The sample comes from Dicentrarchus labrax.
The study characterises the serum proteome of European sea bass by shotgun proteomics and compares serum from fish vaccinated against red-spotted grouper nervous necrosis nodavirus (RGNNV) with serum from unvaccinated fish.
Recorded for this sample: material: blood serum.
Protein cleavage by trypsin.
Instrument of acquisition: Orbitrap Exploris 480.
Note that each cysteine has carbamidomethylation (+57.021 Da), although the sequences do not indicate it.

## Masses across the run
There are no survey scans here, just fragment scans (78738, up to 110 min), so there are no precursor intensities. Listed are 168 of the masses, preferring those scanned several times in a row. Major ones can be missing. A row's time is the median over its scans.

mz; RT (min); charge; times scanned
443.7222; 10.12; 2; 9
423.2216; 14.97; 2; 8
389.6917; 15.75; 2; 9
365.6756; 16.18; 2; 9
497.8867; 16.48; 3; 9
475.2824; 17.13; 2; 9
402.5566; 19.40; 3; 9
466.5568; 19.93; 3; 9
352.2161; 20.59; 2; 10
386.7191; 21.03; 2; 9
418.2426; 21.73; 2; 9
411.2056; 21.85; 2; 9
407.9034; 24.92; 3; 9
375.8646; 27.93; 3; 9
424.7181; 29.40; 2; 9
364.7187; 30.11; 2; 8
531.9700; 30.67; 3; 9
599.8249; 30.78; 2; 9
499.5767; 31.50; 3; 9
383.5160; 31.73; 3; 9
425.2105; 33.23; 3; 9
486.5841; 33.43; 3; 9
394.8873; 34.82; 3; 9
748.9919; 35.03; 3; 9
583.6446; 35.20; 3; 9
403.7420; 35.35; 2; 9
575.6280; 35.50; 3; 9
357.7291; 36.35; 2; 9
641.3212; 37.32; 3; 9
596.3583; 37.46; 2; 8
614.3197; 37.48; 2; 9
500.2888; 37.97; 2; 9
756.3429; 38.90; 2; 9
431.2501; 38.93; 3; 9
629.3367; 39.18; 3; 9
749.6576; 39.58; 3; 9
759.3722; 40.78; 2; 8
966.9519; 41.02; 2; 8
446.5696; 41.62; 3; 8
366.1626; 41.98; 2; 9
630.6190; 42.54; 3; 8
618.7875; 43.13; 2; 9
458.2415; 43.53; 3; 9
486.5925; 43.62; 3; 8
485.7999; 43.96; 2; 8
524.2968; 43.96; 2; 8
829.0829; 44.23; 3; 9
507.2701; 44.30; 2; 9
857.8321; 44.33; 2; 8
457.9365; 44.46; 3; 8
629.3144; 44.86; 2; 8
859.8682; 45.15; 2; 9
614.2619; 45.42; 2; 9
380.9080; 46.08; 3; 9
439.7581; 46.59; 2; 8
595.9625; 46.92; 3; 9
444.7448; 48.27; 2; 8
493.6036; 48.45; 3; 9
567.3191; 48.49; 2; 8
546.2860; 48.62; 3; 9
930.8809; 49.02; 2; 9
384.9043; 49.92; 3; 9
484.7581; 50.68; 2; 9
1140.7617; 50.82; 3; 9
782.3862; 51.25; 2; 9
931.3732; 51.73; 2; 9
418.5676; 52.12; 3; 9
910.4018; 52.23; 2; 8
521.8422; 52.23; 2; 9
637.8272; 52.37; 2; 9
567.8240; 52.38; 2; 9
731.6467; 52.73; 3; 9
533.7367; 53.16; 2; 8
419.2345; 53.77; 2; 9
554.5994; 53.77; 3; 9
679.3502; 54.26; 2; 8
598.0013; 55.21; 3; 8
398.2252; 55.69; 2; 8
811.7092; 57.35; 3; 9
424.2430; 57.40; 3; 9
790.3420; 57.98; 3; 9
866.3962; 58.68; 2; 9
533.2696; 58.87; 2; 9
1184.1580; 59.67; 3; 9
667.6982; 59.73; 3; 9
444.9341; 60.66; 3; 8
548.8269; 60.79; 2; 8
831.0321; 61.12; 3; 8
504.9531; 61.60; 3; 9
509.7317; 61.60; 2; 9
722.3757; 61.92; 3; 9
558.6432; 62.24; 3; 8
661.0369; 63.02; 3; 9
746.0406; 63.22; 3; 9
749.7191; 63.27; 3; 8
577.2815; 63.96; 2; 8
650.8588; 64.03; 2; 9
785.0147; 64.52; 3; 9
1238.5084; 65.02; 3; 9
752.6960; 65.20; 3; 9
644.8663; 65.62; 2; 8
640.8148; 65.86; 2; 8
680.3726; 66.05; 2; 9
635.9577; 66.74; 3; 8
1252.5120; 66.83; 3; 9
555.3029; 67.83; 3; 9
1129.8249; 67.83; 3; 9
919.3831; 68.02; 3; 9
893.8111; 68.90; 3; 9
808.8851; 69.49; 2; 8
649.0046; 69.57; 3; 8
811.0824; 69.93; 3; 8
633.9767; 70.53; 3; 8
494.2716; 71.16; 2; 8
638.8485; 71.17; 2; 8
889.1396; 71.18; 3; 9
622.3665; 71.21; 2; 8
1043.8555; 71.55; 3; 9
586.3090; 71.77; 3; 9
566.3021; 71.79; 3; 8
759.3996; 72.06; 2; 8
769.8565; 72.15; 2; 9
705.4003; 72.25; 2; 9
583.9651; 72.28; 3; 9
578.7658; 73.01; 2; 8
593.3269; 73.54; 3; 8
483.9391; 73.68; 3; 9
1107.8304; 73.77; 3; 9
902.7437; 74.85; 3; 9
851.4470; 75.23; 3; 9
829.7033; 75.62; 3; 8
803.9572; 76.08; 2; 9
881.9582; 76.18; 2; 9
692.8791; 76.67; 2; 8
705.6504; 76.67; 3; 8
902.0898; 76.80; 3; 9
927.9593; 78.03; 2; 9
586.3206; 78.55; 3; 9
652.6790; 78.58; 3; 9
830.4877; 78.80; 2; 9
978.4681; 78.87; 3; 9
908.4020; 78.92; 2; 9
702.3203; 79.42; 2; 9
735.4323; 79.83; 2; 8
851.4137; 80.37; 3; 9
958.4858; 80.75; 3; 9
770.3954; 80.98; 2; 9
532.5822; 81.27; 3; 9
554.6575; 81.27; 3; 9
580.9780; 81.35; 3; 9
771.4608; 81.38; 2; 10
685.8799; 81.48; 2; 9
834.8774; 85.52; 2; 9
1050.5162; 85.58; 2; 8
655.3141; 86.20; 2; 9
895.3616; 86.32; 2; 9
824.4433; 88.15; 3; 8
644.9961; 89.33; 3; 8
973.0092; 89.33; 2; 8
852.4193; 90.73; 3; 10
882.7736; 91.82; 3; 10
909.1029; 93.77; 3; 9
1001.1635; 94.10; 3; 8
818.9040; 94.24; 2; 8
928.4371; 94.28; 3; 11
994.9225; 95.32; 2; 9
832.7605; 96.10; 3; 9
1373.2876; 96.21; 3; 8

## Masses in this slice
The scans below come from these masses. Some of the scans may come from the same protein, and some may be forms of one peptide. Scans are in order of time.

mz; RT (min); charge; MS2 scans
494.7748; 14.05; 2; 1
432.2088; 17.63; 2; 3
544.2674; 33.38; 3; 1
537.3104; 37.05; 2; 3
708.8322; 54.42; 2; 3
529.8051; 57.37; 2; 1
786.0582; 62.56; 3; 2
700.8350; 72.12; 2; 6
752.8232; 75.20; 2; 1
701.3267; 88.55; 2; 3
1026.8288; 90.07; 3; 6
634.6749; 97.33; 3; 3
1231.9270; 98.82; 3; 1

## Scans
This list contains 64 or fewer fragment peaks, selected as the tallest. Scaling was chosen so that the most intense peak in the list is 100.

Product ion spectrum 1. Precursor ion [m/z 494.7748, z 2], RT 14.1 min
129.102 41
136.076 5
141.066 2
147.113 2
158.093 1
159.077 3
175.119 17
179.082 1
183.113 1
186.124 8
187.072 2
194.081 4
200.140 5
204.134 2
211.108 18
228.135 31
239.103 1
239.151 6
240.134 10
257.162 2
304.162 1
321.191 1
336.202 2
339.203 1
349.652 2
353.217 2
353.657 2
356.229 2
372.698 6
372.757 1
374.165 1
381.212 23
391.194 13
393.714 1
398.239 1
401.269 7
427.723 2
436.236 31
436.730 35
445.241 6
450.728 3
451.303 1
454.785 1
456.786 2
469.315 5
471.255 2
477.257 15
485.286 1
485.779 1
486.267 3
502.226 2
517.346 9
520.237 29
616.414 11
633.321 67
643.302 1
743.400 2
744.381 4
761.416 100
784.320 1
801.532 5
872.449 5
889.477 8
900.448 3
Proposed sequence: VQKLESER (confidence 0.99)
Protein: C1q domain-containing protein (LOC127368400, A0A8P4KRU9)
Fragment matches:
761.42 y6+
633.32 y5+
436.73 y7-NH3++
228.14 b2+
436.24 y7-H2O++
520.24 y4+
381.21 y6++
211.11 b2-NH3+
175.12 y1+
391.19 y3+
889.48 y7+
372.70 y6-NH3++
445.24 y7++
469.32 b4+
872.45 y7-NH3+
200.14 a2+
486.27 parent-NH3++
257.16 int QK
502.23 y4-H2O+
743.40 y6-H2O+
356.23 b3+
339.20 b3-NH3+
451.30 b4-H2O+
374.17 y3-NH3+
158.09 y1-NH3+
304.16 y2+
Likely also present: GEGKVTLKR [z=2] - b2+ 187.07, b5+ 471.26, y4+ 517.35, y5+ 616.41, y7+ 801.53

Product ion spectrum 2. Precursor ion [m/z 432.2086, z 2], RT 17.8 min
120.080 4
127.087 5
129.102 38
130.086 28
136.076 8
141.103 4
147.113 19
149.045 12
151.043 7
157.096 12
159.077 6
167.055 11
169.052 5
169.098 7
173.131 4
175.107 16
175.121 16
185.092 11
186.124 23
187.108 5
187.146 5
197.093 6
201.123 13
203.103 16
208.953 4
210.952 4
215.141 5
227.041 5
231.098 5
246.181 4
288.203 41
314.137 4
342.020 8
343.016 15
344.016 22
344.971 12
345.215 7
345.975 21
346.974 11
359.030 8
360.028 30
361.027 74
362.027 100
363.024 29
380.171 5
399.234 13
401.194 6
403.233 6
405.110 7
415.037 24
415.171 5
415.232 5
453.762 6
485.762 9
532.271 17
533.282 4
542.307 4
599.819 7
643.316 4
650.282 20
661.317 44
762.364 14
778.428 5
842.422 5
Proposed sequence: TTEEDLR (confidence 0.99)
Protein: C1q domain-containing protein (LOC127368400, A0A8P4KRU9)
Fragment matches:
661.32 y5+
288.20 y2+
532.27 y4+
203.10 b2+
175.12 y1+
175.11 a2+
762.36 y6+
185.09 b2-H2O+
403.23 y3+
643.32 y5-H2O+
314.14 b3-H2O+

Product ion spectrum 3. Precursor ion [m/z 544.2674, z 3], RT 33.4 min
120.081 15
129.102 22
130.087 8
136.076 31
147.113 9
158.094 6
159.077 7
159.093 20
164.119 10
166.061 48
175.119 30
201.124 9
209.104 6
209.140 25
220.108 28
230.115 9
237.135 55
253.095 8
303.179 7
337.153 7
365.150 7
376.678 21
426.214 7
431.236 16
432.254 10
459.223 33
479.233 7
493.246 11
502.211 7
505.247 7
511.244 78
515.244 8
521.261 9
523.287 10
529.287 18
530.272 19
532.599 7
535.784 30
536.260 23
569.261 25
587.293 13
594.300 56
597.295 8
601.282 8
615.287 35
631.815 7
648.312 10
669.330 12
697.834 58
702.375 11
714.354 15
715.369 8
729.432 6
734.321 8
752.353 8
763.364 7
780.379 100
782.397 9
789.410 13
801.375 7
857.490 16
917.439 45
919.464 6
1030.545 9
Proposed sequence: VHGGSYLHWYQQR (confidence 0.99)
Protein: Ig-like domain-containing protein (A0A8P4K7W2)
Fragment matches:
780.38 y5+
511.24 y12+++
697.83 y11++
594.30 y4+
237.14 b2+
917.44 y6+
459.22 y6++
136.08 imm(Y)
175.12 y1+
209.14 a2+
159.09 imm(W)
431.24 y3+
714.35 b7+
669.33 y10++
597.30 y8++
303.18 y2+
426.21 b8++
158.09 y1-NH3+

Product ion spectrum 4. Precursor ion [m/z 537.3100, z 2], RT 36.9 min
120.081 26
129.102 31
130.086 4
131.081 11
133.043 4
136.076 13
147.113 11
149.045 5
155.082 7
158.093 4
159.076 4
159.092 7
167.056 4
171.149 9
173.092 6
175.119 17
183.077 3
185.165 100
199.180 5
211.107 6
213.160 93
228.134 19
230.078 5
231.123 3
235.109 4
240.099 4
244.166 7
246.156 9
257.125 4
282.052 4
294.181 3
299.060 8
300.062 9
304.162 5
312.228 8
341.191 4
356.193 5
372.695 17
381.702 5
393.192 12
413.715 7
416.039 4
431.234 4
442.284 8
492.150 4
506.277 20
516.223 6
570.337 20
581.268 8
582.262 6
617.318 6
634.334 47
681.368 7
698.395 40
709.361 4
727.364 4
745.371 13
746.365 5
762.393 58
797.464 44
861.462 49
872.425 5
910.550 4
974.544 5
Proposed sequence: VLVQQLM(ox)AR (confidence 0.99)
Protein: C1q domain-containing protein (LOC127368400, A0A8P4KRU9)
Fragment matches:
185.17 a2+
213.16 b2+
762.39 y6+
861.46 y7+
634.33 y5+
797.46 y7-CH4SO+
698.40 y6-CH4SO+
570.34 y5-CH4SO+
506.28 y4+
228.13 int VQ
175.12 y1+
745.37 y6-NH3+
393.19 y3+
246.16 y2+
312.23 b3+
974.54 y8+
381.70 y6++
356.19 int VQQ
910.55 y8-CH4SO+
158.09 y1-NH3+
431.23 y7++
257.13 int QQ

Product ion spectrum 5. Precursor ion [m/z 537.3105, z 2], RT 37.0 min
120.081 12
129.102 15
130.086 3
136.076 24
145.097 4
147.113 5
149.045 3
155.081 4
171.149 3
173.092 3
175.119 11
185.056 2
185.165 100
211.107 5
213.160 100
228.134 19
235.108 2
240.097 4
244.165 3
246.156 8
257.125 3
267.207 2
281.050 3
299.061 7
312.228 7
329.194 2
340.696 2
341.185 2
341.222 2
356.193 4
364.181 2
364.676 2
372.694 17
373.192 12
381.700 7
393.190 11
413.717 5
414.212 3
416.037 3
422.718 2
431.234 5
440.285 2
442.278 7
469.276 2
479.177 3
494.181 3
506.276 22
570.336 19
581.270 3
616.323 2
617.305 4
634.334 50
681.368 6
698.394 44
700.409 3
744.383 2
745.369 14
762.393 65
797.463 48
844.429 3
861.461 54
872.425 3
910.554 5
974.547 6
Same precursor as scan 4 and at about the same time. Shared peaks include scan 4's y3+, y4+, y5+, y6+, y6++, y7+, y7++ and y8+.
Proposed sequence: VLVQQLM(ox)AR (confidence 0.99)
Protein: C1q domain-containing protein (LOC127368400, A0A8P4KRU9)
Fragment matches:
213.16 b2+
185.17 a2+
762.39 y6+
861.46 y7+
634.33 y5+
797.46 y7-CH4SO+
698.39 y6-CH4SO+
506.28 y4+
228.13 int VQ
570.34 y5-CH4SO+
745.37 y6-NH3+
393.19 y3+
175.12 y1+
246.16 y2+
442.28 y4-CH4SO+
381.70 y6++
312.23 b3+
974.55 y8+
431.23 y7++
617.31 y5-NH3+
356.19 int VQQ
257.13 int QQ
844.43 y7-NH3+
440.29 b4+
469.28 int LVQQ
329.19 y3-CH4SO+
422.72 y7-NH3++

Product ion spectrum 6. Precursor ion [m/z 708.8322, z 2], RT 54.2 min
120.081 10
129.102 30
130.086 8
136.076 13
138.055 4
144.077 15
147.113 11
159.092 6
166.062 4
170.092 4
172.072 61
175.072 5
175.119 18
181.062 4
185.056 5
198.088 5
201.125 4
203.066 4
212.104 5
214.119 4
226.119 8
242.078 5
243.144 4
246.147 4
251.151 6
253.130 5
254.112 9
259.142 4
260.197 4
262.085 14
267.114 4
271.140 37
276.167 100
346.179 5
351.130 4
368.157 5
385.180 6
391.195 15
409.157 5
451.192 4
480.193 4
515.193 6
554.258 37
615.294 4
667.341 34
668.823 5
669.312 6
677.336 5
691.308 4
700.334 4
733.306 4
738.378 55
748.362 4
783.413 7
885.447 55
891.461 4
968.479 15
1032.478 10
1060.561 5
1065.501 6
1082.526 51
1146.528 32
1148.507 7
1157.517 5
Proposed sequence: NGVNM(ox)FAIYDTR (confidence 0.99)
Protein: C1q domain-containing protein (LOC127368400, A0A8P4KRU9)
Fragment matches:
276.17 y2+
172.07 b2+
738.38 y6+
885.45 y7+
1082.53 y9-CH4SO+
554.26 y4+
271.14 b3+
667.34 y5+
1146.53 y9+
175.12 y1+
968.48 y8-CH4SO+
391.20 y3+
144.08 a2+
262.09 int NM(ox)
136.08 imm(Y)
120.08 imm(F)
1032.48 y8+
254.11 b3-NH3+
515.19 b5-NH3+
385.18 b4+
368.16 b4-NH3+
253.13 b3-H2O+
409.16 int NM(ox)F
243.14 a3+
259.14 y2-NH3+
214.12 int VN
615.29 b6-CH4SO+
480.19 int NM(ox)FA

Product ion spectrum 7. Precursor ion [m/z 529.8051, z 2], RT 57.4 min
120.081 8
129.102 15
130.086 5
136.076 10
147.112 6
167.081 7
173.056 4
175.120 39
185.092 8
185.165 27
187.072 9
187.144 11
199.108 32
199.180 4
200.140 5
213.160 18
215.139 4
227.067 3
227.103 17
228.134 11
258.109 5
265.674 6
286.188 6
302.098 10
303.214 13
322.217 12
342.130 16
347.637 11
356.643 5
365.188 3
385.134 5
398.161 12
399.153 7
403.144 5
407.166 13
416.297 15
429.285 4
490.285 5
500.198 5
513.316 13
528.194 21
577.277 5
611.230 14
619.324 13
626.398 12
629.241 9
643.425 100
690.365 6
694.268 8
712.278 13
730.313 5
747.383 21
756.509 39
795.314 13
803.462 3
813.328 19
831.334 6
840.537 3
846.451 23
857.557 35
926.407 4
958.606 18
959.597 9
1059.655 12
Against scan 4, the neutral mass is about 15.01 Da lighter. Recurring here: that scan's b2+ and y1+. Moved by the same mass: scan 4's y5+ to 619.32, y6+ to 747.38, y7+ to 846.45.
Proposed sequence: VLVQQ(deam)LMAR (confidence 0.98)
Protein: C1q domain-containing protein (LOC127368400, A0A8P4KRU9)
Fragment matches:
175.12 y1+
185.17 a2+
846.45 y7+
747.38 y6+
213.16 b2+
619.32 y5+
490.29 y4+

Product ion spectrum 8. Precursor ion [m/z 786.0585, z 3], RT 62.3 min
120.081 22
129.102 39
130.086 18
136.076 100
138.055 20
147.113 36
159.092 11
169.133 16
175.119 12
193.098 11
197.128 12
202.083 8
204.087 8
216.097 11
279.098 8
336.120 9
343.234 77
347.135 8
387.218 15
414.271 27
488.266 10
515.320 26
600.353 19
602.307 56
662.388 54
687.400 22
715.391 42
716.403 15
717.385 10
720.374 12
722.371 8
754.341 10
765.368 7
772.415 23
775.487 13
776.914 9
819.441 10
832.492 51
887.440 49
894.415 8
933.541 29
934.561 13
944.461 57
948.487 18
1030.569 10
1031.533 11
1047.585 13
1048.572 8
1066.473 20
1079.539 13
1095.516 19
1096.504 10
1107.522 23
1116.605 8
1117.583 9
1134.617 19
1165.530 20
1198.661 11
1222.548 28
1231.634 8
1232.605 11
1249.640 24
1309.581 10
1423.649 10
Proposed sequence: RVMTNIGDGYDSNTGIFTAPVK (confidence 0.99)
Protein: C1q domain-containing protein (LOC127368400, A0A8P4KRU9)
Fragment matches:
136.08 imm(Y)
343.23 y3+
944.46 b9+
602.31 b5+
662.39 y6+
832.49 y8+
887.44 b8+
715.39 b6+
129.10 y1-H2O+
147.11 y1+
933.54 y9+
1222.55 b11+
414.27 y4+
515.32 y5+
1249.64 y12+
1107.52 b10+
772.42 b7+
687.40 a6+
120.08 b2-NH3++
1134.62 y11+
130.09 y1-NH3+
169.13 int PV-CO
387.22 b3+
1047.59 y10+
197.13 int PV
216.10 int TN
1232.61 y12-NH3+
1309.58 b12+
488.27 b4+
336.12 int DGY
1117.58 y11-NH3+
347.14 int MTN
1116.61 y11-H2O+
1231.63 y12-H2O+
202.08 int SN
279.10 int YD

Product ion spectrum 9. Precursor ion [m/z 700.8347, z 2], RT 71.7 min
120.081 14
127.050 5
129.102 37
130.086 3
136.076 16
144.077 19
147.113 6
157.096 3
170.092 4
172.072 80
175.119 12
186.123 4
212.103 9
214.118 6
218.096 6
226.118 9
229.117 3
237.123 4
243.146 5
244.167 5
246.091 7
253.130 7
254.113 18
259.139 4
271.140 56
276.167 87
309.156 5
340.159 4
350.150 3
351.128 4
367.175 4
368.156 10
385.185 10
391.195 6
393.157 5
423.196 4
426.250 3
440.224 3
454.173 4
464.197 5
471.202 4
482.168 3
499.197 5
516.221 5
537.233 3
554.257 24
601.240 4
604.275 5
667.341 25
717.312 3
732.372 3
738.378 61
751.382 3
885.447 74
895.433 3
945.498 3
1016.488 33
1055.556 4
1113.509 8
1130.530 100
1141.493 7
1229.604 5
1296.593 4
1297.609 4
Against scan 6, this peptide measures about 15.99 Da lighter. The peaks in common include that scan's b4+, y1+, y2+, y3+, y4+, y5+, y6+ and y7+. Shifted by that mass: that scan's y8+ to 1016.49, y9+ to 1130.53.
Proposed sequence: NGVNMFAIYDTR (confidence 0.99)
Protein: C1q domain-containing protein (LOC127368400, A0A8P4KRU9)
Fragment matches:
1130.53 y9+
276.17 y2+
172.07 b2+
885.45 y7+
738.38 y6+
271.14 b3+
129.10 int GV-CO
1016.49 y8+
667.34 y5+
554.26 y4+
144.08 a2+
254.11 b3-NH3+
136.08 imm(Y)
120.08 imm(F)
175.12 y1+
368.16 b4-NH3+
385.19 b4+
1113.51 y9-NH3+
253.13 b3-H2O+
246.09 int NM
218.10 int NM-CO
214.12 int VN
391.20 y3+
499.20 b5-NH3+
464.20 int NMFA
393.16 int NMF
1229.60 y10+
243.15 a3+
516.22 b5+
367.18 b4-H2O+
259.14 y2-NH3+
186.12 int VN-CO
537.23 y4-NH3+
157.10 int GV

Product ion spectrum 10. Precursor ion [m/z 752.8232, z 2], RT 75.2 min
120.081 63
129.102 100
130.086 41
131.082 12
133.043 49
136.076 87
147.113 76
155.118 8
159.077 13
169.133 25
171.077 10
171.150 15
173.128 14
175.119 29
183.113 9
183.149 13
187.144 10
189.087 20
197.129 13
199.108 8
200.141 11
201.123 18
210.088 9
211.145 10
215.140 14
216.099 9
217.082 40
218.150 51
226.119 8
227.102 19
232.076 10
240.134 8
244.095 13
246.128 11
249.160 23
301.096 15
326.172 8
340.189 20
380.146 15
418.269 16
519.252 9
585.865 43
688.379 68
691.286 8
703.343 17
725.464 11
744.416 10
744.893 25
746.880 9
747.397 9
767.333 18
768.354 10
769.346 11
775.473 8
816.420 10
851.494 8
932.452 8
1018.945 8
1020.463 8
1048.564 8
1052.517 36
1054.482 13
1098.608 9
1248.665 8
Proposed sequence: not identified

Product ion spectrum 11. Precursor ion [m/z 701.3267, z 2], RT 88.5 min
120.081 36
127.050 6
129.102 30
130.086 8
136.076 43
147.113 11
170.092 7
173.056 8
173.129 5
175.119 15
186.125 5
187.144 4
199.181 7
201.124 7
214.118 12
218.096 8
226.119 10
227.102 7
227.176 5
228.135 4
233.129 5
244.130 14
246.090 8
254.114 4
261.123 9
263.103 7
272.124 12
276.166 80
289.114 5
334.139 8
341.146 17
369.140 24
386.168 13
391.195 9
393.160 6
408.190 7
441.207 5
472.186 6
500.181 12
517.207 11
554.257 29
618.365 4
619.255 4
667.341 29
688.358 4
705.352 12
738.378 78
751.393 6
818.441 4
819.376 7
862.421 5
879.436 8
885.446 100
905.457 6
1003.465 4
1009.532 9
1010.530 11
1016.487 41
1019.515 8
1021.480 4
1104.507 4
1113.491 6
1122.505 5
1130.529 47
Against scan 9, this peptide measures about 0.98 Da heavier. Recurring here: that scan's y2+, y3+, y4+, y5+, y6+, y7+, y8+ and y9+. Shifted by that mass: that scan's b2+ to 173.06, b3+ to 272.12, b4+ to 386.17, b5+ to 517.21.
Proposed sequence: N(deam)GVNMFAIYDTR (confidence 0.95)
Protein: C1q domain-containing protein (LOC127368400, A0A8P4KRU9)
Fragment matches:
885.45 y7+
276.17 y2+
738.38 y6+
1130.53 y9+
136.08 imm(Y)
1016.49 y8+
120.08 imm(F)
554.26 y4+
667.34 y5+
369.14 b4-NH3+
175.12 y1+
244.13 a3+
386.17 b4+
500.18 b5-NH3+
272.12 b3+
214.12 int VN
517.21 b5+
391.20 y3+
246.09 int NM
218.10 int NM-CO
173.06 b2+
393.16 int NMF
186.13 int VN-CO
254.11 b3-H2O+

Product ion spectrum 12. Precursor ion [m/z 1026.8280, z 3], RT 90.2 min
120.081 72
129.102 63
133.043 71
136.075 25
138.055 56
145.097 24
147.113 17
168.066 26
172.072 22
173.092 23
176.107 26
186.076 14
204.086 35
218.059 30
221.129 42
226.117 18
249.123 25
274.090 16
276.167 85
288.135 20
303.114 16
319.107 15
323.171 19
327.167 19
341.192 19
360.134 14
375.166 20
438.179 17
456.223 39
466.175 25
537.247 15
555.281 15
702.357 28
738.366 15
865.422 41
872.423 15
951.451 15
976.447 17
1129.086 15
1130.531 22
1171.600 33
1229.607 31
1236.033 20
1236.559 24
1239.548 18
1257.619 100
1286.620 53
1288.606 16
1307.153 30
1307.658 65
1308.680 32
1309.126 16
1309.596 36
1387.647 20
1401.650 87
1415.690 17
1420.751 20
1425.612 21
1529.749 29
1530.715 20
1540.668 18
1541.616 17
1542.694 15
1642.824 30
Against scan 9, the neutral mass is about 1677.81 Da heavier. Recurring here: scan 9's y2+, y9+ and y10+.
Proposed sequence: FTGCVGDSGSLNAAVLKN(deam)GVNMFAIYDTR (confidence 0.90)
Protein: C1q domain-containing protein (LOC127368400, A0A8P4KRU9)
Fragment matches:
1257.62 y24++
1401.65 y12+
276.17 y2+
120.08 imm(F)
133.04 imm(C(cam))
1307.66 y25++ 13C
1286.62 y11+
221.13 a2+
1171.60 y22++
1229.61 y10+
1642.82 y14+
1307.15 y25++
1529.75 y13+
136.08 imm(Y)
466.18 b4+
249.12 b2+
1130.53 y9+
288.14 b3-H2O+
1415.69 y27++
438.18 a4+
319.11 int TGC

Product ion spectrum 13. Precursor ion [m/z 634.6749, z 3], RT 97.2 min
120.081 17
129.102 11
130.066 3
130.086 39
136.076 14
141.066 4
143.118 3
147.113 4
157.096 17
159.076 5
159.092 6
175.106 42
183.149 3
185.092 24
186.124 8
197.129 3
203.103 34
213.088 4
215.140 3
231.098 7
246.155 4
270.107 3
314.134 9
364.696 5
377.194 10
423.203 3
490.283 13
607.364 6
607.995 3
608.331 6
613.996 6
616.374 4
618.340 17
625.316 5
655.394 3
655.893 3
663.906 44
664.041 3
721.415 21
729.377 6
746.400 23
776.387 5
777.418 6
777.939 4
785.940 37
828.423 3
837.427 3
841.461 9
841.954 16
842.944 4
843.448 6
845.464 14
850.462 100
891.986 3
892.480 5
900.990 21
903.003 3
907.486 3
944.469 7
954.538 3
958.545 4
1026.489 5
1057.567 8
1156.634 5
Proposed sequence: TTEEDLRVLVQQLMAR (confidence 0.99)
Protein: C1q domain-containing protein (LOC127368400, A0A8P4KRU9)
Fragment matches:
850.46 y14++
663.91 y11++
175.11 a2+
785.94 y13++
203.10 b2+
185.09 b2-H2O+
746.40 y6+
900.99 y15++
721.42 y12++
618.34 y5+
841.95 y14-NH3++
845.46 y7+
490.28 y4+
377.19 y3+
841.46 y14-H2O++
314.13 b3-H2O+
1057.57 b9+
944.47 b8+
231.10 int TE
607.36 y10++
777.42 y13-NH3++
729.38 y6-NH3+
892.48 y15-NH3++
1156.63 b10+
246.16 y2+
958.55 y8+
213.09 int TE-H2O
655.89 y11-NH3++ 13C
423.20 b7++
655.39 y11-NH3++
891.99 y15-H2O++

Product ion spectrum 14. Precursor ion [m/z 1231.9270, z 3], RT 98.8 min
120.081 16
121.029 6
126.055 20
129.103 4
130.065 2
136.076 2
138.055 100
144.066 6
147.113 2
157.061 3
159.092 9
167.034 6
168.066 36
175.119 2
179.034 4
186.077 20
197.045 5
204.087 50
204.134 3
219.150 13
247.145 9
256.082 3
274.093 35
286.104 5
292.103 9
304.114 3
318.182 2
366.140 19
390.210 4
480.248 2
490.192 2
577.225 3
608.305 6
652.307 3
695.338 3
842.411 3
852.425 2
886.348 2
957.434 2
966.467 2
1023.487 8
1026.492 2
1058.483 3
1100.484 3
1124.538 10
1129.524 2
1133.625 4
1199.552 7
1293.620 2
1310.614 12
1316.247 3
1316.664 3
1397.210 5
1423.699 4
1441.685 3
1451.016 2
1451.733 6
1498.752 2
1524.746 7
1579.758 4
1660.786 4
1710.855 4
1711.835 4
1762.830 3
Proposed sequence: GTHGSGSNGMTLVLEQGDQISVTLWTGNSIFDQSR picked at isotope +1 (confidence 0.90)
Protein: C1q domain-containing protein (LOC127368400, A0A8P4KRU9)
Fragment matches:
120.08 imm(F)
1310.61 y11+
1124.54 y10+
159.09 imm(W)
1023.49 y9+
1524.75 y13+
1199.55 b13+
1423.70 y12+
1710.86 y15+
390.21 y3+
1100.48 b12+
652.31 y5+
1441.69 b15+
852.43 y7+
886.35 b10+
966.47 y8+
175.12 y1+

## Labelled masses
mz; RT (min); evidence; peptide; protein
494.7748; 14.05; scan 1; VQKLESER; C1q domain-containing protein (A0A8P4KRU9)
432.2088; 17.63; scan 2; TTEEDLR; C1q domain-containing protein (A0A8P4KRU9)
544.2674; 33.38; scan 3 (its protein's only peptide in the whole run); VHGGSYLHWYQQR; Ig-like domain-containing protein (A0A8P4K7W2) (rests on one peptide)
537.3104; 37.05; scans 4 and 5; VLVQQLM(ox)AR; C1q domain-containing protein (A0A8P4KRU9)
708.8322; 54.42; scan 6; NGVNM(ox)FAIYDTR; C1q domain-containing protein (A0A8P4KRU9)
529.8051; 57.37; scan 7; VLVQQ(deam)LMAR; C1q domain-containing protein (A0A8P4KRU9)
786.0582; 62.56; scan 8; RVMTNIGDGYDSNTGIFTAPVK; C1q domain-containing protein (A0A8P4KRU9)
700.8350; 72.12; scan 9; NGVNMFAIYDTR; C1q domain-containing protein (A0A8P4KRU9)
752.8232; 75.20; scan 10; not assigned; -
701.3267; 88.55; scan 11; N(deam)GVNMFAIYDTR; C1q domain-containing protein (A0A8P4KRU9)
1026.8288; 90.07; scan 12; FTGCVGDSGSLNAAVLKN(deam)GVNMFAIYDTR; C1q domain-containing protein (A0A8P4KRU9)
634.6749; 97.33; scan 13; TTEEDLRVLVQQLMAR; C1q domain-containing protein (A0A8P4KRU9)
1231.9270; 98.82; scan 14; GTHGSGSNGMTLVLEQGDQISVTLWTGNSIFDQSR picked at isotope +1; C1q domain-containing protein (A0A8P4KRU9)

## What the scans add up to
- Scans 1, 2, 4, 5, 6, 7, 8, 9, 11, 12, 13 and 14: 8 peptides of C1q domain-containing protein (LOC127368400, A0A8P4KRU9). These scans cover residues 35-58, 94-115 and 122-185 of its 197 residues.